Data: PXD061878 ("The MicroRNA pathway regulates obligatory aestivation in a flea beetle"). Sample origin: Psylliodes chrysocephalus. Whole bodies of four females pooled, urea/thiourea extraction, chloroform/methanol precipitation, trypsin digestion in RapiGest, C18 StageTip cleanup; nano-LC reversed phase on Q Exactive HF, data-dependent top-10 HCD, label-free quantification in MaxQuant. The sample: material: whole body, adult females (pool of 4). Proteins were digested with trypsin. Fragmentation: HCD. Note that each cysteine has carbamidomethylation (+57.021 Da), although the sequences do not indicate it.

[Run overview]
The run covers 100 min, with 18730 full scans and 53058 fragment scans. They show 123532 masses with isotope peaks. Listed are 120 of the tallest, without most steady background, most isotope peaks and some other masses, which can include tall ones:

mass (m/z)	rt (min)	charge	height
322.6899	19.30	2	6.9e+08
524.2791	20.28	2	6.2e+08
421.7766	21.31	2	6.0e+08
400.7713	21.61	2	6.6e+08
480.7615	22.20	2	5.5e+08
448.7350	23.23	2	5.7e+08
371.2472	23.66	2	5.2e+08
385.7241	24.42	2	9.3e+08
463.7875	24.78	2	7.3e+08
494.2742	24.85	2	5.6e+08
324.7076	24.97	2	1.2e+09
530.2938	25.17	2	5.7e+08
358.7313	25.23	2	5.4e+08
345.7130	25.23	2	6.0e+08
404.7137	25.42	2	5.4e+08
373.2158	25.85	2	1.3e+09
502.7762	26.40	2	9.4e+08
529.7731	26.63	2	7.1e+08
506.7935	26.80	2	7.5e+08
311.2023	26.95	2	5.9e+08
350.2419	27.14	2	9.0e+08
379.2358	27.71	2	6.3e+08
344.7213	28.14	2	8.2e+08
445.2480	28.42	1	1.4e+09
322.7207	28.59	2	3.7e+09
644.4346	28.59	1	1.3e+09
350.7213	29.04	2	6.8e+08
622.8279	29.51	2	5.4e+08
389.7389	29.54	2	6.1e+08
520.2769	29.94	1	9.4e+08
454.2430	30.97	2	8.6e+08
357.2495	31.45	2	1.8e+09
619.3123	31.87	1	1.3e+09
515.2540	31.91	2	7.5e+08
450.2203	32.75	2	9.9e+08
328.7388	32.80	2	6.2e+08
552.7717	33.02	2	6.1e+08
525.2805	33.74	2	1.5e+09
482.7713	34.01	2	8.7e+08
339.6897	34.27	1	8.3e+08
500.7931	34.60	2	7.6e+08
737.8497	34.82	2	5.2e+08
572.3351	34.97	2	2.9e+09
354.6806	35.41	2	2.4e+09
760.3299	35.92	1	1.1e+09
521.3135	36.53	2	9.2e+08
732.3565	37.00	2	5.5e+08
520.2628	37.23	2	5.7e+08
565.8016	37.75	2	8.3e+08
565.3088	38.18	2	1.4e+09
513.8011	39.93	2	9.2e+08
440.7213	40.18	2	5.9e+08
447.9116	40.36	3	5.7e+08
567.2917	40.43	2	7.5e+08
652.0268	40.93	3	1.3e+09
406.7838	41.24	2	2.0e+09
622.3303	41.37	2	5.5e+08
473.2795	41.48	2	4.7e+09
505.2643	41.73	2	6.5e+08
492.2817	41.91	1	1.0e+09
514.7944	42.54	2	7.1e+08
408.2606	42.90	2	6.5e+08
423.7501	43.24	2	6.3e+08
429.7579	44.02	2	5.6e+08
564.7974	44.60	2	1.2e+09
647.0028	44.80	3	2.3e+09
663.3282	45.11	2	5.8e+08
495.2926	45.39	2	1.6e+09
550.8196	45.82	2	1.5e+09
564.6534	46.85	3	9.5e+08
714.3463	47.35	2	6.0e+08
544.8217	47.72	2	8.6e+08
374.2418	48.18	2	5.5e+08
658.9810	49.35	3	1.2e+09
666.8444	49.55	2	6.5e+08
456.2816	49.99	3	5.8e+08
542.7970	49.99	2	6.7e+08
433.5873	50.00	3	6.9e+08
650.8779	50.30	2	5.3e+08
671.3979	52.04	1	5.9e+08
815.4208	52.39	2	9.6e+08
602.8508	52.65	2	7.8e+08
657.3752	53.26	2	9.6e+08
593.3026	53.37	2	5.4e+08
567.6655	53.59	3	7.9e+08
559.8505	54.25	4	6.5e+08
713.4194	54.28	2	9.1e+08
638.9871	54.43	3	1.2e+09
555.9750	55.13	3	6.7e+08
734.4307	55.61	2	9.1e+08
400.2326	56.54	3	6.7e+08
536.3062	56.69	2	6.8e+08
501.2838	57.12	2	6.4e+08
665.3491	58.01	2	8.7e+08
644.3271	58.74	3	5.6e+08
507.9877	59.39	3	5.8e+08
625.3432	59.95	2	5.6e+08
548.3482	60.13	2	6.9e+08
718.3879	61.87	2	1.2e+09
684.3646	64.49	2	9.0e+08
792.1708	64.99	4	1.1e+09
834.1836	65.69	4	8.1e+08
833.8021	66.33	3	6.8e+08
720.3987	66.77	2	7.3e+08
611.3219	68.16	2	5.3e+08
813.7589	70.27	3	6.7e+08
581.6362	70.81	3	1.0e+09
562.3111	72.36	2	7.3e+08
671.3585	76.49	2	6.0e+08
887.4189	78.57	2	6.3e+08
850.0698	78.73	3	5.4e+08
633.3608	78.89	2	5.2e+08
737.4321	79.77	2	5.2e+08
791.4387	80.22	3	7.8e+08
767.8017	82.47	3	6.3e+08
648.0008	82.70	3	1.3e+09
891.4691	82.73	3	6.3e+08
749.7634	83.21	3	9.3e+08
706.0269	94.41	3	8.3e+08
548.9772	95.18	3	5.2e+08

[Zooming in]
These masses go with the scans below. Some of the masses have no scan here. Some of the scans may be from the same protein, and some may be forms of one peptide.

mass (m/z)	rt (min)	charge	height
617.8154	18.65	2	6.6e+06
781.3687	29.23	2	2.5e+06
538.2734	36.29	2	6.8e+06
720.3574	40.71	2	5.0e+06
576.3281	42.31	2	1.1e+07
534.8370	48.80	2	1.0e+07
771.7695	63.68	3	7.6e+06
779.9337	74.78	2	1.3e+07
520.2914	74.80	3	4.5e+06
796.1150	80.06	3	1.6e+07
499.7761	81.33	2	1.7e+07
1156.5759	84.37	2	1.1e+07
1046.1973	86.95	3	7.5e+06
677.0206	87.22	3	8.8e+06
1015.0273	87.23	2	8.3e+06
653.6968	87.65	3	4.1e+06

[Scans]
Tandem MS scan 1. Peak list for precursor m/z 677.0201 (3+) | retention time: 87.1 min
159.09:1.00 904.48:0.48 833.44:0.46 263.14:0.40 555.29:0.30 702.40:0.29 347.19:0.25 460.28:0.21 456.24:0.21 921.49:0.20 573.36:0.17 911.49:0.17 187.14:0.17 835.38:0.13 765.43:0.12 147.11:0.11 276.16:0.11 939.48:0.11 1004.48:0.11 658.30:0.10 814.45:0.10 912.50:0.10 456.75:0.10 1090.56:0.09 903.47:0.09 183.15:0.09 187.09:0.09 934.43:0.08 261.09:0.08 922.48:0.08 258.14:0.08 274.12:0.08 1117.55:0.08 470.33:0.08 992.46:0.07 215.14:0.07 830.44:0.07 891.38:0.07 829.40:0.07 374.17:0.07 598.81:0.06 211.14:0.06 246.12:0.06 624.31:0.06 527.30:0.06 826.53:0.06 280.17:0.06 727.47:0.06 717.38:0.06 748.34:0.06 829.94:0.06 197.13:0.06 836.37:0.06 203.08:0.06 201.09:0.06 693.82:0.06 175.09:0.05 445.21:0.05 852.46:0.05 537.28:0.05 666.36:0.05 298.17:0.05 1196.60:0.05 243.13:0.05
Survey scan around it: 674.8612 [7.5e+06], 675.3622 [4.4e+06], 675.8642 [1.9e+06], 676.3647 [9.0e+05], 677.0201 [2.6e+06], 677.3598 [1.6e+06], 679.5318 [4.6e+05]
Shortlist:
1. VPTWAPLSSWAMELLAEK (prob. 99%)
Ions assigned:
159.09:1.00 [imm. W] 904.48:0.48 [y8] 833.44:0.46 [y7] 263.14:0.40 [unassigned] 555.29:0.30 [b5] 702.40:0.29 [y6] 347.19:0.25 [y3] 460.28:0.21 [y4] 456.24:0.21 [unassigned] 921.49:0.20 [b9-H2O] 573.36:0.17 [y5] 911.49:0.17 [unassigned] 187.14:0.17 [unassigned] 835.38:0.13 [unassigned] 765.43:0.12 [b7] 147.11:0.11 [y1] 276.16:0.11 [y2] 939.48:0.11 [b9] 1004.48:0.11 [unassigned] 658.30:0.10 [unassigned] 814.45:0.10 [unassigned] 912.50:0.10 [unassigned] 456.75:0.10 [unassigned] 1090.56:0.09 [y9] 903.47:0.09 [unassigned] 183.15:0.09 [int(PL-CO)] 187.09:0.09 [unassigned] 934.43:0.08 [unassigned] 261.09:0.08 [int(ME)] 922.48:0.08 [unassigned] 258.14:0.08 [y2-H2O] 274.12:0.08 [int(SW)] 1117.55:0.08 [unassigned] 470.33:0.08 [unassigned] 992.46:0.07 [unassigned] 215.14:0.07 [int(EL-CO)] 830.44:0.07 [unassigned] 891.38:0.07 [unassigned] 829.40:0.07 [unassigned] 374.17:0.07 [int(MEL)] 598.81:0.06 [unassigned] 211.14:0.06 [int(PL)] 246.12:0.06 [int(SW-CO)] 624.31:0.06 [unassigned] 527.30:0.06 [a5] 826.53:0.06 [unassigned] 280.17:0.06 [b3-H2O] 727.47:0.06 [unassigned] 717.38:0.06 [unassigned] 748.34:0.06 [unassigned] 829.94:0.06 [unassigned] 197.13:0.06 [b2] 836.37:0.06 [unassigned] 203.08:0.06 [int(AM)] 201.09:0.06 [int(AE)] 693.82:0.06 [unassigned] 175.09:0.05 [int(AM-CO)] 445.21:0.05 [int(AMEL)] 852.46:0.05 [b8] 537.28:0.05 [b5-H2O] 666.36:0.05 [int(PTWAPL)] 298.17:0.05 [b3] 1196.60:0.05 [b11] 243.13:0.05 [int(EL)]

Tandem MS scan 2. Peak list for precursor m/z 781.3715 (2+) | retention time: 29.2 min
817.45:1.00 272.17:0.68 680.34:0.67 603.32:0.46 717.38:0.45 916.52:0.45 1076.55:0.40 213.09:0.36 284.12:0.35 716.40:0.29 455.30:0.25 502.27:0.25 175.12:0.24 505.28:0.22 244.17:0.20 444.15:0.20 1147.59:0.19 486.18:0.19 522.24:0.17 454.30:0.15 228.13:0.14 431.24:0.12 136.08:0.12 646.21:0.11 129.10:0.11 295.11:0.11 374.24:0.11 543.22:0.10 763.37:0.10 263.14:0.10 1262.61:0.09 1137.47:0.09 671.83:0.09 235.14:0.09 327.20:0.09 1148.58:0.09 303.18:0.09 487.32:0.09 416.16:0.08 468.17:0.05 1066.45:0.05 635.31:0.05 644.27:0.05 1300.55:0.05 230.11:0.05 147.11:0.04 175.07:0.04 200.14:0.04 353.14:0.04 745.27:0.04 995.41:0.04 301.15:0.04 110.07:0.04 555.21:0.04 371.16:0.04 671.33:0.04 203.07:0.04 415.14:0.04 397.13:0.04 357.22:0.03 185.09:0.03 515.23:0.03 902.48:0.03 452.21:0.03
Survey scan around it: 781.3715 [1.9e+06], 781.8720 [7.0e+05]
Shortlist:
1. DSPDACVTLTAQQR (prob. 99%)
Ions assigned:
817.45:1.00 [y7] 272.17:0.68 [unassigned] 680.34:0.67 [y12++] 603.32:0.46 [y5] 717.38:0.45 [unassigned] 916.52:0.45 [y8] 1076.55:0.40 [y9] 213.09:0.36 [int(PD)] 284.12:0.35 [int(PDA)] 716.40:0.29 [y6] 455.30:0.25 [unassigned] 502.27:0.25 [y4] 175.12:0.24 [y1] 505.28:0.22 [unassigned] 244.17:0.20 [unassigned] 444.15:0.20 [int(PDAC)] 1147.59:0.19 [y10] 486.18:0.19 [b5] 522.24:0.17 [unassigned] 454.30:0.15 [unassigned] 228.13:0.14 [unassigned] 431.24:0.12 [y3] 136.08:0.12 [unassigned] 646.21:0.11 [b6] 129.10:0.11 [unassigned] 295.11:0.11 [unassigned] 374.24:0.11 [unassigned] 543.22:0.10 [int(PDACV)] 763.37:0.10 [unassigned] 263.14:0.10 [unassigned] 1262.61:0.09 [y11] 1137.47:0.09 [unassigned] 671.83:0.09 [y12-NH3++] 235.14:0.09 [unassigned] 327.20:0.09 [unassigned] 1148.58:0.09 [unassigned] 303.18:0.09 [y2] 487.32:0.09 [unassigned] 416.16:0.08 [unassigned] 468.17:0.05 [b5-H2O] 1066.45:0.05 [unassigned] 635.31:0.05 [unassigned] 644.27:0.05 [int(PDACVT)] 1300.55:0.05 [unassigned] 230.11:0.05 [unassigned] 147.11:0.04 [unassigned] 175.07:0.04 [a2] 200.14:0.04 [unassigned] 353.14:0.04 [unassigned] 745.27:0.04 [b7] 995.41:0.04 [unassigned] 301.15:0.04 [int(TAQ)] 110.07:0.04 [unassigned] 555.21:0.04 [unassigned] 371.16:0.04 [int(SPDA)] 671.33:0.04 [y12-H2O++] 203.07:0.04 [b2] 415.14:0.04 [b4] 397.13:0.04 [b4-H2O] 357.22:0.03 [unassigned] 185.09:0.03 [int(SP)] 515.23:0.03 [unassigned] 902.48:0.03 [unassigned] 452.21:0.03 [unassigned]

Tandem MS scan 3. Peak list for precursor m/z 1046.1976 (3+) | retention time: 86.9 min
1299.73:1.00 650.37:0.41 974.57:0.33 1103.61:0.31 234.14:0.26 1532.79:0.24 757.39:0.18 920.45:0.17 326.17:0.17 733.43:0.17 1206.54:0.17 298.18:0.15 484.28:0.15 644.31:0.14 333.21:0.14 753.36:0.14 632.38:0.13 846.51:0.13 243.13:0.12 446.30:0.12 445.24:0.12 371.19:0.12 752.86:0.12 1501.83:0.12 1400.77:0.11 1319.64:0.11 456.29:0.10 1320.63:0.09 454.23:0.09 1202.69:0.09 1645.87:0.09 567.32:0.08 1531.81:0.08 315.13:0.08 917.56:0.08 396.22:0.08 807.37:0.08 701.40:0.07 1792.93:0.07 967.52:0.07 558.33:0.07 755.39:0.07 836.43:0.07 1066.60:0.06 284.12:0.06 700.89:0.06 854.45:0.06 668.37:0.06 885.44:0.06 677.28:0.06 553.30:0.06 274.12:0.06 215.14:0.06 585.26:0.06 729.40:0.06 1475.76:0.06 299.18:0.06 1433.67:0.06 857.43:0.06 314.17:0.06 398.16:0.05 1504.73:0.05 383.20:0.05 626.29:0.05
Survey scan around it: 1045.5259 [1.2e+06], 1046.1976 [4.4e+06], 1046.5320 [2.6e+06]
Shortlist: unassigned

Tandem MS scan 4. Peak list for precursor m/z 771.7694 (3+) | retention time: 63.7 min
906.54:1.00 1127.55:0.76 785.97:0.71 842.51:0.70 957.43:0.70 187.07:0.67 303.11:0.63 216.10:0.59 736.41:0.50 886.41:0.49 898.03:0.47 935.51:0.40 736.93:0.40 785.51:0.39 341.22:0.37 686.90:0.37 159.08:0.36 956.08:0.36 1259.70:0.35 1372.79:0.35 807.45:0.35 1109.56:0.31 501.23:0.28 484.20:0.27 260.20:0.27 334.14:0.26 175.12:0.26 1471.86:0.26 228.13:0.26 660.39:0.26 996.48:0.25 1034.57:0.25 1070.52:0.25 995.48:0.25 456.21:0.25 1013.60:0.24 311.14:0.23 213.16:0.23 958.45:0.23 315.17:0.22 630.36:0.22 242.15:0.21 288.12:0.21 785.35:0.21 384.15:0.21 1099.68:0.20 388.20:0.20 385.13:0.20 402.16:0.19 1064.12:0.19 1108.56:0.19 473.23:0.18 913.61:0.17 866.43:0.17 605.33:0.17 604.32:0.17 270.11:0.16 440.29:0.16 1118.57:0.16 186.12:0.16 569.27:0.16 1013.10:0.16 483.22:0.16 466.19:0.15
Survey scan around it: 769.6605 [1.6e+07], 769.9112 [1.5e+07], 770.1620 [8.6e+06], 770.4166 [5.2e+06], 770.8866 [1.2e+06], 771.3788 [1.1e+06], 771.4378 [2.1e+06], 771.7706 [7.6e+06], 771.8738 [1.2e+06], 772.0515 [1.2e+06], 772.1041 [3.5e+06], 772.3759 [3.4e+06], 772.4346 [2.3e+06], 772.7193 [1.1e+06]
Shortlist:
1. GETNVQLVVLCADKPTLTLLK with an M+1 precursor (prob. 99%)
Ions assigned:
906.54:1.00 [y16++] 1127.55:0.76 [unassigned] 785.97:0.71 [y14++] 842.51:0.70 [y15++] 957.43:0.70 [unassigned] 187.07:0.67 [b2] 303.11:0.63 [unassigned] 216.10:0.59 [int(TN)] 736.41:0.50 [unassigned] 886.41:0.49 [unassigned] 898.03:0.47 [y16-NH3++] 935.51:0.40 [unassigned] 736.93:0.40 [unassigned] 785.51:0.39 [y7] 341.22:0.37 [int(VQL)] 686.90:0.37 [y12++] 159.08:0.36 [a2] 956.08:0.36 [y17++] 1259.70:0.35 [y11] 1372.79:0.35 [y12] 807.45:0.35 [unassigned] 1109.56:0.31 [unassigned] 501.23:0.28 [b5] 484.20:0.27 [b5-NH3] 260.20:0.27 [y2] 334.14:0.26 [unassigned] 175.12:0.26 [unassigned] 1471.86:0.26 [y13] 228.13:0.26 [int(VQ)] 660.39:0.26 [unassigned] 996.48:0.25 [unassigned] 1034.57:0.25 [unassigned] 1070.52:0.25 [unassigned] 995.48:0.25 [unassigned] 456.21:0.25 [unassigned] 1013.60:0.24 [y18++ iso1] 311.14:0.23 [unassigned] 213.16:0.23 [int(LV)] 958.45:0.23 [unassigned] 315.17:0.22 [int(TNV)] 630.36:0.22 [y11++] 242.15:0.21 [int(QL)] 288.12:0.21 [b3] 785.35:0.21 [unassigned] 384.15:0.21 [b4-H2O] 1099.68:0.20 [y10] 388.20:0.20 [unassigned] 385.13:0.20 [b4-NH3] 402.16:0.19 [b4] 1064.12:0.19 [unassigned] 1108.56:0.19 [unassigned] 473.23:0.18 [unassigned] 913.61:0.17 [y8] 866.43:0.17 [unassigned] 605.33:0.17 [unassigned] 604.32:0.17 [unassigned] 270.11:0.16 [b3-H2O] 440.29:0.16 [int(VQLV)] 1118.57:0.16 [unassigned] 186.12:0.16 [unassigned] 569.27:0.16 [unassigned] 1013.10:0.16 [y18++] 483.22:0.16 [b5-H2O] 466.19:0.15 [unassigned]

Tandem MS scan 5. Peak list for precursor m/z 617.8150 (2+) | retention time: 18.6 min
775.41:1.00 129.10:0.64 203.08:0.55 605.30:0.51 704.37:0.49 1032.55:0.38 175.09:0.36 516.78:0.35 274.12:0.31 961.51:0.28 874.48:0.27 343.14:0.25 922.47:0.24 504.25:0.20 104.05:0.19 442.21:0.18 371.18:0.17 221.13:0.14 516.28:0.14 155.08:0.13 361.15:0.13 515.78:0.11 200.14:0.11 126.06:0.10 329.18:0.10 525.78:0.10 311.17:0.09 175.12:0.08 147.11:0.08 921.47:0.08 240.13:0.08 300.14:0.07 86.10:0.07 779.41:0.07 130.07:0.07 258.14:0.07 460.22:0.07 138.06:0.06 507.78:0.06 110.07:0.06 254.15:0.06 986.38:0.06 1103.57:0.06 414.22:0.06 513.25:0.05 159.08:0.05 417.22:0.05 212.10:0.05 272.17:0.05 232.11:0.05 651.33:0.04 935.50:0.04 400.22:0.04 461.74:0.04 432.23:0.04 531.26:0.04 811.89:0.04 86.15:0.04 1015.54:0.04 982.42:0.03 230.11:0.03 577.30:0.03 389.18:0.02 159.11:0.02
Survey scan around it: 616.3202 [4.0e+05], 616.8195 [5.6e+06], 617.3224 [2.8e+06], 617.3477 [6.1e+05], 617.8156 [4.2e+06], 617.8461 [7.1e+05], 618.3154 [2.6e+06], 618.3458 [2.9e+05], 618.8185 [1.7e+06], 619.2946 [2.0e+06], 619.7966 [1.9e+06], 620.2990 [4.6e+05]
Shortlist:
1. MAASVAVTSQNR (prob. 99%)
Ions assigned:
775.41:1.00 [y7] 129.10:0.64 [unassigned] 203.08:0.55 [b2] 605.30:0.51 [y5] 704.37:0.49 [y6] 1032.55:0.38 [y10] 175.09:0.36 [a2] 516.78:0.35 [unassigned] 274.12:0.31 [b3] 961.51:0.28 [y9] 874.48:0.27 [y8] 343.14:0.25 [b4-H2O] 922.47:0.24 [unassigned] 504.25:0.20 [y4] 104.05:0.19 [imm. M] 442.21:0.18 [b5-H2O] 371.18:0.17 [unassigned] 221.13:0.14 [unassigned] 516.28:0.14 [unassigned] 155.08:0.13 [unassigned] 361.15:0.13 [b4] 515.78:0.11 [unassigned] 200.14:0.11 [unassigned] 126.06:0.10 [unassigned] 329.18:0.10 [int(AASV)] 525.78:0.10 [unassigned] 311.17:0.09 [unassigned] 175.12:0.08 [y1] 147.11:0.08 [unassigned] 921.47:0.08 [unassigned] 240.13:0.08 [int(ASV-H2O)] 300.14:0.07 [unassigned] 86.10:0.07 [unassigned] 779.41:0.07 [unassigned] 130.07:0.07 [unassigned] 258.14:0.07 [int(ASV)] 460.22:0.07 [b5] 138.06:0.06 [unassigned] 507.78:0.06 [y10-H2O++] 110.07:0.06 [unassigned] 254.15:0.06 [unassigned] 986.38:0.06 [unassigned] 1103.57:0.06 [y11] 414.22:0.06 [unassigned] 513.25:0.05 [b6-H2O] 159.08:0.05 [int(AS)] 417.22:0.05 [y3] 212.10:0.05 [int(AAS-H2O)] 272.17:0.05 [unassigned] 232.11:0.05 [unassigned] 651.33:0.04 [unassigned] 935.50:0.04 [unassigned] 400.22:0.04 [unassigned] 461.74:0.04 [unassigned] 432.23:0.04 [a5] 531.26:0.04 [b6] 811.89:0.04 [unassigned] 86.15:0.04 [unassigned] 1015.54:0.04 [unassigned] 982.42:0.03 [unassigned] 230.11:0.03 [int(AAS)] 577.30:0.03 [unassigned] 389.18:0.02 [unassigned] 159.11:0.02 [unassigned]

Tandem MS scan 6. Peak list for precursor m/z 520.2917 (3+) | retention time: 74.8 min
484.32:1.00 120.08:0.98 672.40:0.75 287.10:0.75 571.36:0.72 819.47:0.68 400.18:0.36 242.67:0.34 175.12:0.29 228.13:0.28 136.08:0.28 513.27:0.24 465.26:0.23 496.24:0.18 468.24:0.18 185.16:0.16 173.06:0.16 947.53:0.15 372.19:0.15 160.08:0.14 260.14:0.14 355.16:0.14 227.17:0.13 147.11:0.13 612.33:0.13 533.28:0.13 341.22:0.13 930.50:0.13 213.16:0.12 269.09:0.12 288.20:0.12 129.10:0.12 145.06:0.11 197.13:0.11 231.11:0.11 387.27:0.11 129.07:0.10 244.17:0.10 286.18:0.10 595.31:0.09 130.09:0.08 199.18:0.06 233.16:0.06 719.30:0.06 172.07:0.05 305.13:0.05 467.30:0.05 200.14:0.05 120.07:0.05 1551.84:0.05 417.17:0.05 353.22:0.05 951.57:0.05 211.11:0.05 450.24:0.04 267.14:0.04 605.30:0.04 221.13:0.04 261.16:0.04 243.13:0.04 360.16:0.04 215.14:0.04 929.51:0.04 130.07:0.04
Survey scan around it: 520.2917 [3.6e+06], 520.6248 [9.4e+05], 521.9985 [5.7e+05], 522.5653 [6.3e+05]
Shortlist:
1. DGNILVQFTSPVIR (prob. 99%)
Ions assigned:
484.32:1.00 [y4] 120.08:0.98 [imm. F] 672.40:0.75 [y6] 287.10:0.75 [b3] 571.36:0.72 [y5] 819.47:0.68 [y7] 400.18:0.36 [b4] 242.67:0.34 [y4++] 175.12:0.29 [y1] 228.13:0.28 [int(NI)] 136.08:0.28 [unassigned] 513.27:0.24 [b5] 465.26:0.23 [y8-H2O++] 496.24:0.18 [b5-NH3] 468.24:0.18 [unassigned] 185.16:0.16 [int(LV-CO)] 173.06:0.16 [b2] 947.53:0.15 [y8] 372.19:0.15 [a4] 160.08:0.14 [unassigned] 260.14:0.14 [unassigned] 355.16:0.14 [unassigned] 227.17:0.13 [int(IL)] 147.11:0.13 [unassigned] 612.33:0.13 [b6] 533.28:0.13 [unassigned] 341.22:0.13 [int(NIL)] 930.50:0.13 [y8-NH3] 213.16:0.12 [int(LV)] 269.09:0.12 [b3-H2O] 288.20:0.12 [y2] 129.10:0.12 [unassigned] 145.06:0.11 [a2] 197.13:0.11 [int(PV)] 231.11:0.11 [unassigned] 387.27:0.11 [y3] 129.07:0.10 [unassigned] 244.17:0.10 [unassigned] 286.18:0.10 [y5++] 595.31:0.09 [b6-NH3] 130.09:0.08 [unassigned] 199.18:0.06 [int(IL-CO)] 233.16:0.06 [unassigned] 719.30:0.06 [unassigned] 172.07:0.05 [int(GN)] 305.13:0.05 [unassigned] 467.30:0.05 [y4-NH3] 200.14:0.05 [int(NI-CO)] 120.07:0.05 [unassigned] 1551.84:0.05 [unassigned] 417.17:0.05 [unassigned] 353.22:0.05 [unassigned] 951.57:0.05 [unassigned] 211.11:0.05 [unassigned] 450.24:0.04 [unassigned] 267.14:0.04 [unassigned] 605.30:0.04 [unassigned] 221.13:0.04 [unassigned] 261.16:0.04 [unassigned] 243.13:0.04 [unassigned] 360.16:0.04 [unassigned] 215.14:0.04 [unassigned] 929.51:0.04 [y8-H2O] 130.07:0.04 [unassigned]

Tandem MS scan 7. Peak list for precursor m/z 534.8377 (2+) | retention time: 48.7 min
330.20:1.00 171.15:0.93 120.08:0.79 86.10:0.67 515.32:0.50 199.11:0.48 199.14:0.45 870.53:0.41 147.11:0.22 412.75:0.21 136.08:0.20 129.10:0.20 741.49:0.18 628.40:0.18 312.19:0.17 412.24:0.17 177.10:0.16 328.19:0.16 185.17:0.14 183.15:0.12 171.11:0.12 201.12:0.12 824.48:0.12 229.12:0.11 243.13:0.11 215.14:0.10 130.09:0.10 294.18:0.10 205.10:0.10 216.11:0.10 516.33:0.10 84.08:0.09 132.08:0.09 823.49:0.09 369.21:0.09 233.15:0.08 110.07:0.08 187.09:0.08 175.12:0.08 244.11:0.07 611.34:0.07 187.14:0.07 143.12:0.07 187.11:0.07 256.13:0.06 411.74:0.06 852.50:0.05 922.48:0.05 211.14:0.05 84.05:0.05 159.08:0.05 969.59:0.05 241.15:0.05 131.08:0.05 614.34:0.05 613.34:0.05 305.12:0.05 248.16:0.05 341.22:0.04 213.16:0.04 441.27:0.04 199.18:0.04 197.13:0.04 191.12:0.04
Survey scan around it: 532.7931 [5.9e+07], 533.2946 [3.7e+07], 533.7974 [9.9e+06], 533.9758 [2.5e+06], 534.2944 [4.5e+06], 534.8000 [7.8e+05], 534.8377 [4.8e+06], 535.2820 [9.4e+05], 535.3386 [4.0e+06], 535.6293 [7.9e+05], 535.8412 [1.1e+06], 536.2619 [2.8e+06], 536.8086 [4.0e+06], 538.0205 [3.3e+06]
Shortlist:
1. VVELLPSALK (prob. 99%)
Ions assigned:
330.20:1.00 [unassigned] 171.15:0.93 [a2] 120.08:0.79 [unassigned] 86.10:0.67 [imm. L/I] 515.32:0.50 [y5] 199.11:0.48 [unassigned] 199.14:0.45 [b2] 870.53:0.41 [y8] 147.11:0.22 [y1] 412.75:0.21 [unassigned] 136.08:0.20 [unassigned] 129.10:0.20 [y1-H2O] 741.49:0.18 [y7] 628.40:0.18 [y6] 312.19:0.17 [unassigned] 412.24:0.17 [unassigned] 177.10:0.16 [unassigned] 328.19:0.16 [b3] 185.17:0.14 [unassigned] 183.15:0.12 [unassigned] 171.11:0.12 [unassigned] 201.12:0.12 [unassigned] 824.48:0.12 [unassigned] 229.12:0.11 [unassigned] 243.13:0.11 [unassigned] 215.14:0.10 [unassigned] 130.09:0.10 [y1-NH3] 294.18:0.10 [unassigned] 205.10:0.10 [unassigned] 216.11:0.10 [unassigned] 516.33:0.10 [unassigned] 84.08:0.09 [imm. K-NH3] 132.08:0.09 [unassigned] 823.49:0.09 [unassigned] 369.21:0.09 [int(LPSA)] 233.15:0.08 [unassigned] 110.07:0.08 [unassigned] 187.09:0.08 [unassigned] 175.12:0.08 [unassigned] 244.11:0.07 [unassigned] 611.34:0.07 [unassigned] 187.14:0.07 [unassigned] 143.12:0.07 [unassigned] 187.11:0.07 [unassigned] 256.13:0.06 [int(PSA)] 411.74:0.06 [unassigned] 852.50:0.05 [unassigned] 922.48:0.05 [unassigned] 211.14:0.05 [unassigned] 84.05:0.05 [imm. E-H2O] 159.08:0.05 [unassigned] 969.59:0.05 [unassigned] 241.15:0.05 [unassigned] 131.08:0.05 [unassigned] 614.34:0.05 [unassigned] 613.34:0.05 [unassigned] 305.12:0.05 [unassigned] 248.16:0.05 [unassigned] 341.22:0.04 [unassigned] 213.16:0.04 [unassigned] 441.27:0.04 [b4] 199.18:0.04 [unassigned] 197.13:0.04 [unassigned] 191.12:0.04 [unassigned]

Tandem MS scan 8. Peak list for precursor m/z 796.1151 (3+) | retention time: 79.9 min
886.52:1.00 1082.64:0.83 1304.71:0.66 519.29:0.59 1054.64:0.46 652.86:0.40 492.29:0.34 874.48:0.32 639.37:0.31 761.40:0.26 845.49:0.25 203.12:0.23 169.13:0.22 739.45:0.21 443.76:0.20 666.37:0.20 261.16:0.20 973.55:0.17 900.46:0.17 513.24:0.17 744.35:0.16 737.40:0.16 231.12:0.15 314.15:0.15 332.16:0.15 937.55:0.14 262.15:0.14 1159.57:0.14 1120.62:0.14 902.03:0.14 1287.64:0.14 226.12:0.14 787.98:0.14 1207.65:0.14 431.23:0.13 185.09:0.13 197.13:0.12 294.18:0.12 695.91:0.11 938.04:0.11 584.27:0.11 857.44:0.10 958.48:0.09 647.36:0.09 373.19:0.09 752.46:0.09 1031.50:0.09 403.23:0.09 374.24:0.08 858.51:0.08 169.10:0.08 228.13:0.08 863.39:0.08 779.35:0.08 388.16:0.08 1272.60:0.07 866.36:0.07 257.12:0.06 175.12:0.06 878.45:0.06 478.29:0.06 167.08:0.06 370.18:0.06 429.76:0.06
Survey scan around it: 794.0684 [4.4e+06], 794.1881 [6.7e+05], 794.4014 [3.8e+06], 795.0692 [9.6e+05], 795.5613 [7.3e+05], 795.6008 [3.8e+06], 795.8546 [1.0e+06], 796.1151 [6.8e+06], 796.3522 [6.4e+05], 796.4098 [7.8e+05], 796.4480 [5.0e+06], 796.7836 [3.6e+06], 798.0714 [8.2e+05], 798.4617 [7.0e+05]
Shortlist:
1. ALSRPTLFPVPSFVLNCLLNK (prob. 99%)
Ions assigned:
886.52:1.00 [b8] 1082.64:0.83 [b10] 1304.71:0.66 [y11] 519.29:0.59 [unassigned] 1054.64:0.46 [a10] 652.86:0.40 [y11++] 492.29:0.34 [b9++] 874.48:0.32 [y7] 639.37:0.31 [unassigned] 761.40:0.26 [y6] 845.49:0.25 [unassigned] 203.12:0.23 [unassigned] 169.13:0.22 [int(PV-CO)] 739.45:0.21 [b7] 443.76:0.20 [b8++] 666.37:0.20 [unassigned] 261.16:0.20 [y2] 973.55:0.17 [y8] 900.46:0.17 [unassigned] 513.24:0.17 [unassigned] 744.35:0.16 [unassigned] 737.40:0.16 [unassigned] 231.12:0.15 [unassigned] 314.15:0.15 [int(PSF-H2O)] 332.16:0.15 [int(PSF)] 937.55:0.14 [unassigned] 262.15:0.14 [unassigned] 1159.57:0.14 [unassigned] 1120.62:0.14 [y9] 902.03:0.14 [unassigned] 1287.64:0.14 [unassigned] 226.12:0.14 [unassigned] 787.98:0.14 [unassigned] 1207.65:0.14 [y10] 431.23:0.13 [int(VPSF)] 185.09:0.13 [int(PS)] 197.13:0.12 [int(PV)] 294.18:0.12 [int(PVP)] 695.91:0.11 [unassigned] 938.04:0.11 [unassigned] 584.27:0.11 [unassigned] 857.44:0.10 [unassigned] 958.48:0.09 [unassigned] 647.36:0.09 [unassigned] 373.19:0.09 [unassigned] 752.46:0.09 [unassigned] 1031.50:0.09 [unassigned] 403.23:0.09 [unassigned] 374.24:0.08 [y3] 858.51:0.08 [unassigned] 169.10:0.08 [unassigned] 228.13:0.08 [int(LN)] 863.39:0.08 [unassigned] 779.35:0.08 [unassigned] 388.16:0.08 [int(LNC)] 1272.60:0.07 [unassigned] 866.36:0.07 [unassigned] 257.12:0.06 [unassigned] 175.12:0.06 [unassigned] 878.45:0.06 [unassigned] 478.29:0.06 [unassigned] 167.08:0.06 [int(PS-H2O)] 370.18:0.06 [unassigned] 429.76:0.06 [unassigned]

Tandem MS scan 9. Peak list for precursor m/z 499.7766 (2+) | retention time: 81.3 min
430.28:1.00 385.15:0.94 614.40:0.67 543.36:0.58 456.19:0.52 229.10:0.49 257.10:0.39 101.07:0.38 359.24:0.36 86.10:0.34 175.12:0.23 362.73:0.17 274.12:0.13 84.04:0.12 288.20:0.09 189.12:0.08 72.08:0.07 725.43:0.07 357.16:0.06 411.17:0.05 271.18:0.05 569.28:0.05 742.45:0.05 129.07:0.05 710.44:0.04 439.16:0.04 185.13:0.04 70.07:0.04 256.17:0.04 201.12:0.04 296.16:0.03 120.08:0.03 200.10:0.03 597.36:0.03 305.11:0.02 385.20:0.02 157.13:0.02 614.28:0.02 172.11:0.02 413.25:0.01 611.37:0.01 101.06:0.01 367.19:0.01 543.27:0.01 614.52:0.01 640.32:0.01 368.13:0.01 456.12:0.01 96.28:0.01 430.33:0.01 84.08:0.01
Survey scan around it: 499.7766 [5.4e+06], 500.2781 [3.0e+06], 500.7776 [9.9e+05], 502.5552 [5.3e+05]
Shortlist:
1. CLQ[-17.0265]ALAALR (prob. 60%)
Ions assigned:
430.28:1.00 [y4] 385.15:0.94 [b3] 614.40:0.67 [y6] 543.36:0.58 [y5] 456.19:0.52 [b4] 229.10:0.49 [unassigned] 257.10:0.39 [unassigned] 101.07:0.38 [unassigned] 359.24:0.36 [y3] 86.10:0.34 [imm. L/I] 175.12:0.23 [y1] 362.73:0.17 [unassigned] 274.12:0.13 [b2] 84.04:0.12 [unassigned] 288.20:0.09 [y2] 189.12:0.08 [unassigned] 72.08:0.07 [unassigned] 725.43:0.07 [y7] 357.16:0.06 [a3] 411.17:0.05 [unassigned] 271.18:0.05 [y2-NH3] 569.28:0.05 [b5] 742.45:0.05 [unassigned] 129.07:0.05 [unassigned] 710.44:0.04 [unassigned] 439.16:0.04 [b4-NH3] 185.13:0.04 [int(AL)] 70.07:0.04 [unassigned] 256.17:0.04 [int(ALA)] 201.12:0.04 [unassigned] 296.16:0.03 [int(LQ[-17.0265]A)] 120.08:0.03 [unassigned] 200.10:0.03 [unassigned] 597.36:0.03 [unassigned] 305.11:0.02 [unassigned] 385.20:0.02 [unassigned] 157.13:0.02 [int(AL-CO)] 614.28:0.02 [unassigned] 172.11:0.02 [unassigned] 413.25:0.01 [y4-NH3] 611.37:0.01 [unassigned] 101.06:0.01 [unassigned] 367.19:0.01 [int(Q[-17.0265]ALA)] 543.27:0.01 [unassigned] 614.52:0.01 [unassigned] 640.32:0.01 [b6] 368.13:0.01 [b3-NH3] 456.12:0.01 [unassigned] 96.28:0.01 [unassigned] 430.33:0.01 [unassigned] 84.08:0.01 [unassigned]

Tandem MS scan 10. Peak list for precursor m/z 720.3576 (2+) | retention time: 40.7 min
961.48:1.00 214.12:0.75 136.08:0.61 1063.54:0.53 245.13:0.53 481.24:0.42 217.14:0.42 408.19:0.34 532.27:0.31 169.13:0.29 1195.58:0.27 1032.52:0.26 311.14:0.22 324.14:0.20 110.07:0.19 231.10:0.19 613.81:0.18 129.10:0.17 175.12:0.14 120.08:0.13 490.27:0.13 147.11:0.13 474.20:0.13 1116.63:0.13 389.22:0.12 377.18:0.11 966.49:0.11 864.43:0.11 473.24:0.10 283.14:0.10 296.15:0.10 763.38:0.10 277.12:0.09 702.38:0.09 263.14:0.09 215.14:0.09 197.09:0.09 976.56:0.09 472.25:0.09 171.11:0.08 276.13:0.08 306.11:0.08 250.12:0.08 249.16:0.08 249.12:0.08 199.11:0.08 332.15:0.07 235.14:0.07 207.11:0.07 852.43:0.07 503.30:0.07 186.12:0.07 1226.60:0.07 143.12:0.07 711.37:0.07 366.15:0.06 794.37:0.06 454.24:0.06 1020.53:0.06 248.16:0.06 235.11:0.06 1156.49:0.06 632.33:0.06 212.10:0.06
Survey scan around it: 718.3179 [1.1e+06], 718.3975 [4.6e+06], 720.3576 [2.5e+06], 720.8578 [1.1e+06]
Shortlist:
1. LMYAPTMESQIR (prob. 99%)
Ions assigned:
961.48:1.00 [y8] 214.12:0.75 [unassigned] 136.08:0.61 [imm. Y] 1063.54:0.53 [unassigned] 245.13:0.53 [b2] 481.24:0.42 [y8++] 217.14:0.42 [a2] 408.19:0.34 [b3] 532.27:0.31 [unassigned] 169.13:0.29 [unassigned] 1195.58:0.27 [y10] 1032.52:0.26 [y9] 311.14:0.22 [unassigned] 324.14:0.20 [unassigned] 110.07:0.19 [unassigned] 231.10:0.19 [unassigned] 613.81:0.18 [unassigned] 129.10:0.17 [unassigned] 175.12:0.14 [y1] 120.08:0.13 [unassigned] 490.27:0.13 [unassigned] 147.11:0.13 [unassigned] 474.20:0.13 [unassigned] 1116.63:0.13 [unassigned] 389.22:0.12 [unassigned] 377.18:0.11 [unassigned] 966.49:0.11 [unassigned] 864.43:0.11 [y7] 473.24:0.10 [unassigned] 283.14:0.10 [unassigned] 296.15:0.10 [unassigned] 763.38:0.10 [y6] 277.12:0.09 [unassigned] 702.38:0.09 [unassigned] 263.14:0.09 [unassigned] 215.14:0.09 [unassigned] 197.09:0.09 [unassigned] 976.56:0.09 [unassigned] 472.25:0.09 [unassigned] 171.11:0.08 [unassigned] 276.13:0.08 [unassigned] 306.11:0.08 [unassigned] 250.12:0.08 [unassigned] 249.16:0.08 [unassigned] 249.12:0.08 [unassigned] 199.11:0.08 [unassigned] 332.15:0.07 [unassigned] 235.14:0.07 [unassigned] 207.11:0.07 [unassigned] 852.43:0.07 [unassigned] 503.30:0.07 [y4] 186.12:0.07 [unassigned] 1226.60:0.07 [unassigned] 143.12:0.07 [unassigned] 711.37:0.07 [unassigned] 366.15:0.06 [int(MYA)] 794.37:0.06 [unassigned] 454.24:0.06 [unassigned] 1020.53:0.06 [unassigned] 248.16:0.06 [unassigned] 235.11:0.06 [unassigned] 1156.49:0.06 [unassigned] 632.33:0.06 [unassigned] 212.10:0.06 [unassigned]

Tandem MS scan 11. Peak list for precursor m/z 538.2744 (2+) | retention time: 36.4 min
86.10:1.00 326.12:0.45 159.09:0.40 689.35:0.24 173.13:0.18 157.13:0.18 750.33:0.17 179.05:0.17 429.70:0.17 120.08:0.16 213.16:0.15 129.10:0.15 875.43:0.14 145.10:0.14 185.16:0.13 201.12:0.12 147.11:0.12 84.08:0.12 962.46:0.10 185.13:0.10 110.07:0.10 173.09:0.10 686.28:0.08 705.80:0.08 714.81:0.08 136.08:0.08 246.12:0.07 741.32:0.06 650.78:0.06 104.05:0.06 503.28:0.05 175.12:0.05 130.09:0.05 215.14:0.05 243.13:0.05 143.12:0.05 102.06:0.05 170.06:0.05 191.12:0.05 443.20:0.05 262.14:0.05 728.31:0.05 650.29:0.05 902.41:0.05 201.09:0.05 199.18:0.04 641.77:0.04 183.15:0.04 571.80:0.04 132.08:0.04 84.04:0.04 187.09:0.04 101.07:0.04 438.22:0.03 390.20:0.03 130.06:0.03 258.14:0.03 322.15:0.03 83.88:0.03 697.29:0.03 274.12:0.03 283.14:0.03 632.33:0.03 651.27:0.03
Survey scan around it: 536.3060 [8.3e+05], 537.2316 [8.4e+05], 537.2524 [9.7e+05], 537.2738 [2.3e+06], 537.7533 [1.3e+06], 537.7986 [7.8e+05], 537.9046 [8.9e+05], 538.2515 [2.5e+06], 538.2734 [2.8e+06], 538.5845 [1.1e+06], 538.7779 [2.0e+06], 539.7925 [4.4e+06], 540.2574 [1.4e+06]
Shortlist:
1. LSWGELQDK (prob. 99%)
Ions assigned:
86.10:1.00 [imm. L/I] 326.12:0.45 [unassigned] 159.09:0.40 [imm. W] 689.35:0.24 [y6] 173.13:0.18 [a2] 157.13:0.18 [unassigned] 750.33:0.17 [unassigned] 179.05:0.17 [unassigned] 429.70:0.17 [y7-NH3++] 120.08:0.16 [unassigned] 213.16:0.15 [unassigned] 129.10:0.15 [y1-H2O] 875.43:0.14 [y7] 145.10:0.14 [unassigned] 185.16:0.13 [unassigned] 201.12:0.12 [b2] 147.11:0.12 [y1] 84.08:0.12 [imm. K-NH3] 962.46:0.10 [y8] 185.13:0.10 [unassigned] 110.07:0.10 [unassigned] 173.09:0.10 [unassigned] 686.28:0.08 [unassigned] 705.80:0.08 [unassigned] 714.81:0.08 [unassigned] 136.08:0.08 [unassigned] 246.12:0.07 [int(SW-CO)] 741.32:0.06 [unassigned] 650.78:0.06 [unassigned] 104.05:0.06 [unassigned] 503.28:0.05 [y4] 175.12:0.05 [unassigned] 130.09:0.05 [y1-NH3] 215.14:0.05 [int(EL-CO)] 243.13:0.05 [int(EL)] 143.12:0.05 [unassigned] 102.06:0.05 [imm. E] 170.06:0.05 [unassigned] 191.12:0.05 [unassigned] 443.20:0.05 [unassigned] 262.14:0.05 [y2] 728.31:0.05 [unassigned] 650.29:0.05 [unassigned] 902.41:0.05 [unassigned] 201.09:0.05 [unassigned] 199.18:0.04 [unassigned] 641.77:0.04 [unassigned] 183.15:0.04 [unassigned] 571.80:0.04 [unassigned] 132.08:0.04 [unassigned] 84.04:0.04 [imm. E-H2O] 187.09:0.04 [unassigned] 101.07:0.04 [imm. Q] 438.22:0.03 [y7++] 390.20:0.03 [y3] 130.06:0.03 [unassigned] 258.14:0.03 [unassigned] 322.15:0.03 [unassigned] 83.88:0.03 [unassigned] 697.29:0.03 [unassigned] 274.12:0.03 [int(SW)] 283.14:0.03 [unassigned] 632.33:0.03 [y5] 651.27:0.03 [unassigned]

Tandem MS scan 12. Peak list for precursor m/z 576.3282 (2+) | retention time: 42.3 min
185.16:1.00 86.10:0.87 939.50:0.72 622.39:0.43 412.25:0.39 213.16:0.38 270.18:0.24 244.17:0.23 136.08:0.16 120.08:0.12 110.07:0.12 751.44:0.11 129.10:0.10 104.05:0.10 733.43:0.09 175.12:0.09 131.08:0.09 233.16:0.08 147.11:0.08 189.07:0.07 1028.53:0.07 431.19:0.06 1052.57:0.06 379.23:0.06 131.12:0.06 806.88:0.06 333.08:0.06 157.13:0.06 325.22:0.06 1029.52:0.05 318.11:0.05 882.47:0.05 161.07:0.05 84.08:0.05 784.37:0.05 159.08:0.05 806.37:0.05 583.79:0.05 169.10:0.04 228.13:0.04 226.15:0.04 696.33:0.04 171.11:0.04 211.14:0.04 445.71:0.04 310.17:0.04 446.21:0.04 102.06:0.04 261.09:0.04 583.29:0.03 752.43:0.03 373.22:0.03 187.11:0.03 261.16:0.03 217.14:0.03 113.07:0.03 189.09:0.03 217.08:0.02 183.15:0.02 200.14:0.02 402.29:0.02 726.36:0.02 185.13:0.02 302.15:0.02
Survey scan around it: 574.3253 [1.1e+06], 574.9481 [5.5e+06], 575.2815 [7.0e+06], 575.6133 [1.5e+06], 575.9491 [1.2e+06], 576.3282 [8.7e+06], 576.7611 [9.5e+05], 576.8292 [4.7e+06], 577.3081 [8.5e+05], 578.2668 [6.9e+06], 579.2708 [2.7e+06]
Shortlist:
1. VLGMEPLPAPK (prob. 99%)
Ions assigned:
185.16:1.00 [a2] 86.10:0.87 [imm. L/I] 939.50:0.72 [y9] 622.39:0.43 [y6] 412.25:0.39 [y4] 213.16:0.38 [b2] 270.18:0.24 [b3] 244.17:0.23 [y2] 136.08:0.16 [unassigned] 120.08:0.12 [unassigned] 110.07:0.12 [unassigned] 751.44:0.11 [y7] 129.10:0.10 [y1-H2O] 104.05:0.10 [imm. M] 733.43:0.09 [y7-H2O] 175.12:0.09 [unassigned] 131.08:0.09 [unassigned] 233.16:0.08 [unassigned] 147.11:0.08 [y1] 189.07:0.07 [int(GM)] 1028.53:0.07 [unassigned] 431.19:0.06 [int(LGME)] 1052.57:0.06 [y10] 379.23:0.06 [int(PLPA)] 131.12:0.06 [unassigned] 806.88:0.06 [unassigned] 333.08:0.06 [unassigned] 157.13:0.06 [unassigned] 325.22:0.06 [unassigned] 1029.52:0.05 [unassigned] 318.11:0.05 [int(GME)] 882.47:0.05 [y8] 161.07:0.05 [int(GM-CO)] 84.08:0.05 [imm. K-NH3] 784.37:0.05 [unassigned] 159.08:0.05 [unassigned] 806.37:0.05 [unassigned] 583.79:0.05 [unassigned] 169.10:0.04 [int(PA)] 228.13:0.04 [unassigned] 226.15:0.04 [y2-H2O] 696.33:0.04 [unassigned] 171.11:0.04 [int(LG)] 211.14:0.04 [int(PL)] 445.71:0.04 [unassigned] 310.17:0.04 [unassigned] 446.21:0.04 [unassigned] 102.06:0.04 [imm. E] 261.09:0.04 [int(ME)] 583.29:0.03 [unassigned] 752.43:0.03 [unassigned] 373.22:0.03 [unassigned] 187.11:0.03 [unassigned] 261.16:0.03 [unassigned] 217.14:0.03 [unassigned] 113.07:0.03 [unassigned] 189.09:0.03 [unassigned] 217.08:0.02 [unassigned] 183.15:0.02 [int(PL-CO)] 200.14:0.02 [unassigned] 402.29:0.02 [unassigned] 726.36:0.02 [unassigned] 185.13:0.02 [unassigned] 302.15:0.02 [int(LGM)]

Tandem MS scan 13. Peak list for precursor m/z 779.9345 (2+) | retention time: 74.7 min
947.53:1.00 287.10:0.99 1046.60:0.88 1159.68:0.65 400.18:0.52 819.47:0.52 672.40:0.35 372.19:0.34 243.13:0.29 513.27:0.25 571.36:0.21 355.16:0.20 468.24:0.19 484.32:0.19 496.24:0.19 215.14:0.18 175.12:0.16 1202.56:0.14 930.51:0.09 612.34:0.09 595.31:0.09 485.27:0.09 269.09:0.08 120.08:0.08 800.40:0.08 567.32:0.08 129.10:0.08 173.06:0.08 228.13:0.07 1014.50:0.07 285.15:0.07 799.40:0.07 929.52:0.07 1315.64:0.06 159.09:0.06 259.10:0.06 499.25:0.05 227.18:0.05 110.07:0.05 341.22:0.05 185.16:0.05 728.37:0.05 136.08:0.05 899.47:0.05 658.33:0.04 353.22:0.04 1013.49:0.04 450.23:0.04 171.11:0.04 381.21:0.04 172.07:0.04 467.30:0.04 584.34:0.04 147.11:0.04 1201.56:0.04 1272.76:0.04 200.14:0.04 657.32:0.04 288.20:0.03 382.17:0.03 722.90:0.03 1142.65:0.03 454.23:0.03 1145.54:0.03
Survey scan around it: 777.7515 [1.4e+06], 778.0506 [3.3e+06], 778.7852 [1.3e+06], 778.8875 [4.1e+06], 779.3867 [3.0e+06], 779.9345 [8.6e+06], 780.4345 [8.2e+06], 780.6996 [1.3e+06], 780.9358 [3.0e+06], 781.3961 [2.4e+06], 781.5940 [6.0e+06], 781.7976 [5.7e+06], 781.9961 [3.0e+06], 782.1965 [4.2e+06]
The same neutral mass as scan 6, in a different charge state and at about the same time. The peaks in common include scan 6's b6, y1, y2, y4, y5, y6, y7 and y8.
Shortlist:
1. DGNILVQFTSPVIR (prob. 99%)
Ions assigned:
947.53:1.00 [y8] 287.10:0.99 [b3] 1046.60:0.88 [y9] 1159.68:0.65 [y10] 400.18:0.52 [b4] 819.47:0.52 [y7] 672.40:0.35 [y6] 372.19:0.34 [a4] 243.13:0.29 [unassigned] 513.27:0.25 [b5] 571.36:0.21 [y5] 355.16:0.20 [unassigned] 468.24:0.19 [unassigned] 484.32:0.19 [y4] 496.24:0.19 [b5-NH3] 215.14:0.18 [unassigned] 175.12:0.16 [y1] 1202.56:0.14 [unassigned] 930.51:0.09 [y8-NH3] 612.34:0.09 [b6] 595.31:0.09 [b6-NH3] 485.27:0.09 [unassigned] 269.09:0.08 [b3-H2O] 120.08:0.08 [imm. F] 800.40:0.08 [unassigned] 567.32:0.08 [unassigned] 129.10:0.08 [unassigned] 173.06:0.08 [b2] 228.13:0.07 [int(NI)] 1014.50:0.07 [unassigned] 285.15:0.07 [int(GNI)] 799.40:0.07 [unassigned] 929.52:0.07 [y8-H2O] 1315.64:0.06 [unassigned] 159.09:0.06 [unassigned] 259.10:0.06 [a3] 499.25:0.05 [unassigned] 227.18:0.05 [int(IL)] 110.07:0.05 [unassigned] 341.22:0.05 [int(NIL)] 185.16:0.05 [unassigned] 728.37:0.05 [unassigned] 136.08:0.05 [unassigned] 899.47:0.05 [unassigned] 658.33:0.04 [unassigned] 353.22:0.04 [unassigned] 1013.49:0.04 [unassigned] 450.23:0.04 [unassigned] 171.11:0.04 [unassigned] 381.21:0.04 [unassigned] 172.07:0.04 [int(GN)] 467.30:0.04 [unassigned] 584.34:0.04 [a6] 147.11:0.04 [unassigned] 1201.56:0.04 [unassigned] 1272.76:0.04 [y11] 200.14:0.04 [int(NI-CO)] 657.32:0.04 [unassigned] 288.20:0.03 [y2] 382.17:0.03 [b4-H2O] 722.90:0.03 [unassigned] 1142.65:0.03 [unassigned] 454.23:0.03 [unassigned] 1145.54:0.03 [unassigned]

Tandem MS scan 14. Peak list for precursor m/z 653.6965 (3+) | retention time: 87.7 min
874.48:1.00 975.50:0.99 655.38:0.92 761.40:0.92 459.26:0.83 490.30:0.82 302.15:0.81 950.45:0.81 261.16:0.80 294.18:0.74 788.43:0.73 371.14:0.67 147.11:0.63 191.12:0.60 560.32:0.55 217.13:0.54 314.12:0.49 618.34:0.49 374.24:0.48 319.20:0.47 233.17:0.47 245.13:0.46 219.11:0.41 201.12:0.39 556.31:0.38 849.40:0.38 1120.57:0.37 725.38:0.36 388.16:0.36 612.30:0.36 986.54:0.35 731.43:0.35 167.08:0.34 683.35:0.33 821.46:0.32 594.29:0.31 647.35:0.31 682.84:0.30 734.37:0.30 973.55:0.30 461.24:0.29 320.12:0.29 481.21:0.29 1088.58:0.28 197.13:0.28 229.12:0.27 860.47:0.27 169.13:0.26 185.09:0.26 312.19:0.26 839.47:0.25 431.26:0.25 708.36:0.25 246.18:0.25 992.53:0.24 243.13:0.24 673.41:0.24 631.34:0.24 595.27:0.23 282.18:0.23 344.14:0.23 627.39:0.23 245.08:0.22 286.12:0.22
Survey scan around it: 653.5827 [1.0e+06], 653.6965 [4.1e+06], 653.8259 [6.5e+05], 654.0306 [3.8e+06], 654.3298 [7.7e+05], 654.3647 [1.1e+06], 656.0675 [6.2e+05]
Compared with scan 8, the neutral mass is about 427.26 Da lighter. The peaks in common include scan 8's y2, y3, y6, y7 and y8. Moved by the same mass: that scan's b7 to 312.19 (b3 here), b8 to 459.26 (b4 here), b10 to 655.38 (b6 here).
Shortlist:
1. PTLFPVPSFVLNCLLNK (prob. 99%)
Ions assigned:
874.48:1.00 [y7] 975.50:0.99 [unassigned] 655.38:0.92 [b6] 761.40:0.92 [y6] 459.26:0.83 [b4] 490.30:0.82 [unassigned] 302.15:0.81 [unassigned] 950.45:0.81 [unassigned] 261.16:0.80 [y2] 294.18:0.74 [b3-H2O] 788.43:0.73 [unassigned] 371.14:0.67 [unassigned] 147.11:0.63 [y1] 191.12:0.60 [unassigned] 560.32:0.55 [unassigned] 217.13:0.54 [unassigned] 314.12:0.49 [unassigned] 618.34:0.49 [unassigned] 374.24:0.48 [y3] 319.20:0.47 [unassigned] 233.17:0.47 [unassigned] 245.13:0.46 [unassigned] 219.11:0.41 [unassigned] 201.12:0.39 [unassigned] 556.31:0.38 [b5] 849.40:0.38 [unassigned] 1120.57:0.37 [unassigned] 725.38:0.36 [unassigned] 388.16:0.36 [int(LNC)] 612.30:0.36 [unassigned] 986.54:0.35 [b9] 731.43:0.35 [unassigned] 167.08:0.34 [unassigned] 683.35:0.33 [unassigned] 821.46:0.32 [b8-H2O] 594.29:0.31 [unassigned] 647.35:0.31 [y5] 682.84:0.30 [unassigned] 734.37:0.30 [unassigned] 973.55:0.30 [y8] 461.24:0.29 [unassigned] 320.12:0.29 [unassigned] 481.21:0.29 [unassigned] 1088.58:0.28 [unassigned] 197.13:0.28 [unassigned] 229.12:0.27 [unassigned] 860.47:0.27 [unassigned] 169.13:0.26 [unassigned] 185.09:0.26 [unassigned] 312.19:0.26 [b3] 839.47:0.25 [b8] 431.26:0.25 [a4] 708.36:0.25 [unassigned] 246.18:0.25 [unassigned] 992.53:0.24 [unassigned] 243.13:0.24 [unassigned] 673.41:0.24 [unassigned] 631.34:0.24 [unassigned] 595.27:0.23 [unassigned] 282.18:0.23 [unassigned] 344.14:0.23 [unassigned] 627.39:0.23 [a6] 245.08:0.22 [unassigned] 286.12:0.22 [unassigned]

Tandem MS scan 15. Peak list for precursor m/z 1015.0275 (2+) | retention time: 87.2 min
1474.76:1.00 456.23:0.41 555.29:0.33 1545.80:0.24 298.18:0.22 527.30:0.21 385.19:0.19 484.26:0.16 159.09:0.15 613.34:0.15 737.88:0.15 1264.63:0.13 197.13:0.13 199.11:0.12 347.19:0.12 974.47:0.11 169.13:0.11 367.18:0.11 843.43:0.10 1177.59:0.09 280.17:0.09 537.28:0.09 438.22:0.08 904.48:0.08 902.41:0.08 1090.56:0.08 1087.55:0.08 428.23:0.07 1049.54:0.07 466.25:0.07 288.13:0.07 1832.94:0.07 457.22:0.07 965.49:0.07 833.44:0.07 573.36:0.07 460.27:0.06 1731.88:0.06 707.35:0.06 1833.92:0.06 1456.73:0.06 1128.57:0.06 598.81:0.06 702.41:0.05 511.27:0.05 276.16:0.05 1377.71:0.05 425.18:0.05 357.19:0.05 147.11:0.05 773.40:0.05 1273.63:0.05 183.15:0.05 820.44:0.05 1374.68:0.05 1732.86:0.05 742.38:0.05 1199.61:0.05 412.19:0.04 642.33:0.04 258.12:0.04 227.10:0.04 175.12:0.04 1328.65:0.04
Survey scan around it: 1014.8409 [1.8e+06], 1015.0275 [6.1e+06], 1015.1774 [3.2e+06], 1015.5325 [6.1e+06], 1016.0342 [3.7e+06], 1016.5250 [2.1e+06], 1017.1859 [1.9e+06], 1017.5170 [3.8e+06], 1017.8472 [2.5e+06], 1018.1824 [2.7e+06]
The same neutral mass as scan 1, in a different charge state and at about the same time. The peaks in common include that scan's y2, y3, y4, y5, y6, y7, y8 and y9.
Shortlist:
1. VPTWAPLSSWAMELLAEK (prob. 99%)
Ions assigned:
1474.76:1.00 [y13] 456.23:0.41 [int(PTWA)] 555.29:0.33 [b5] 1545.80:0.24 [y14] 298.18:0.22 [b3] 527.30:0.21 [a5] 385.19:0.19 [int(PTW)] 484.26:0.16 [b4] 159.09:0.15 [imm. W] 613.34:0.15 [unassigned] 737.88:0.15 [y13++] 1264.63:0.13 [y11] 197.13:0.13 [b2] 199.11:0.12 [int(PT)] 347.19:0.12 [y3] 974.47:0.11 [unassigned] 169.13:0.11 [a2] 367.18:0.11 [int(PTW-H2O)] 843.43:0.10 [unassigned] 1177.59:0.09 [y10] 280.17:0.09 [b3-H2O] 537.28:0.09 [b5-H2O] 438.22:0.08 [unassigned] 904.48:0.08 [y8] 902.41:0.08 [unassigned] 1090.56:0.08 [y9] 1087.55:0.08 [unassigned] 428.23:0.07 [unassigned] 1049.54:0.07 [unassigned] 466.25:0.07 [b4-H2O] 288.13:0.07 [int(TW)] 1832.94:0.07 [unassigned] 457.22:0.07 [unassigned] 965.49:0.07 [y17++] 833.44:0.07 [y7] 573.36:0.07 [y5] 460.27:0.06 [y4] 1731.88:0.06 [y15] 707.35:0.06 [unassigned] 1833.92:0.06 [unassigned] 1456.73:0.06 [unassigned] 1128.57:0.06 [unassigned] 598.81:0.06 [unassigned] 702.41:0.05 [y6] 511.27:0.05 [unassigned] 276.16:0.05 [y2] 1377.71:0.05 [y12] 425.18:0.05 [unassigned] 357.19:0.05 [unassigned] 147.11:0.05 [y1] 773.40:0.05 [y14++] 1273.63:0.05 [unassigned] 183.15:0.05 [unassigned] 820.44:0.05 [unassigned] 1374.68:0.05 [unassigned] 1732.86:0.05 [unassigned] 742.38:0.05 [unassigned] 1199.61:0.05 [unassigned] 412.19:0.04 [unassigned] 642.33:0.04 [int(PLSSWA)] 258.12:0.04 [unassigned] 227.10:0.04 [unassigned] 175.12:0.04 [unassigned] 1328.65:0.04 [unassigned]

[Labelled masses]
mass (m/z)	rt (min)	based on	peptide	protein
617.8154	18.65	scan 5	MAASVAVTSQNR	DZF domain-containing protein (A0A9P0CZX7)
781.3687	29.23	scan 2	DSPDACVTLTAQQR	DZF domain-containing protein (A0A9P0CZX7)
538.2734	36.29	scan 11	LSWGELQDK	Epimerase family protein SDR39U1 (A0A9P0DBH0)
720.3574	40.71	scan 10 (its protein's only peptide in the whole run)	LMYAPTMESQIR	RETREG1-3/ARL6IP-like N-terminal reticulon-homology domain-containing protein (A0A9P0CIW0) (rests on one peptide)
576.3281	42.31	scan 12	VLGMEPLPAPK	DZF domain-containing protein (A0A9P0CZX7)
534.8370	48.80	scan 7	VVELLPSALK	DZF domain-containing protein (A0A9P0CZX7)
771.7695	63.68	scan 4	GETNVQLVVLCADKPTLTLLK with an M+1 precursor	DZF domain-containing protein (A0A9P0CZX7)
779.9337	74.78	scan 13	DGNILVQFTSPVIR	DZF domain-containing protein (A0A9P0CZX7)
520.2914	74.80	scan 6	DGNILVQFTSPVIR	DZF domain-containing protein (A0A9P0CZX7)
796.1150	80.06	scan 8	ALSRPTLFPVPSFVLNCLLNK	Epimerase family protein SDR39U1 (A0A9P0DBH0)
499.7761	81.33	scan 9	CLQ[-17.0265]ALAALR (uncertain)	DZF domain-containing protein (A0A9P0CZX7), if the peptide is right
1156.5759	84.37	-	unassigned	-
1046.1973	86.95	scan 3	unassigned	-
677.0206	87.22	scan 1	VPTWAPLSSWAMELLAEK	DZF domain-containing protein (A0A9P0CZX7)
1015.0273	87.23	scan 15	VPTWAPLSSWAMELLAEK	DZF domain-containing protein (A0A9P0CZX7)
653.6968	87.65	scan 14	PTLFPVPSFVLNCLLNK	Epimerase family protein SDR39U1 (A0A9P0DBH0)

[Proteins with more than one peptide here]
- Scans 1, 2, 4, 5, 6, 7, 12, 13 and 15: 7 peptides of DZF domain-containing protein (PSYICH_LOCUS7988, A0A9P0CZX7). These scans cover residues 220-231, 570-590, 592-601, 626-639, 696-713, 756-769 and 791-801 of its 840 residues. Scan 9 may belong here too.
- Scans 8, 11 and 14: 3 peptides of Epimerase family protein SDR39U1 (PSYICH_LOCUS15132, A0A9P0DBH0). These scans cover residues 51-59 and 252-272 of its 311 residues.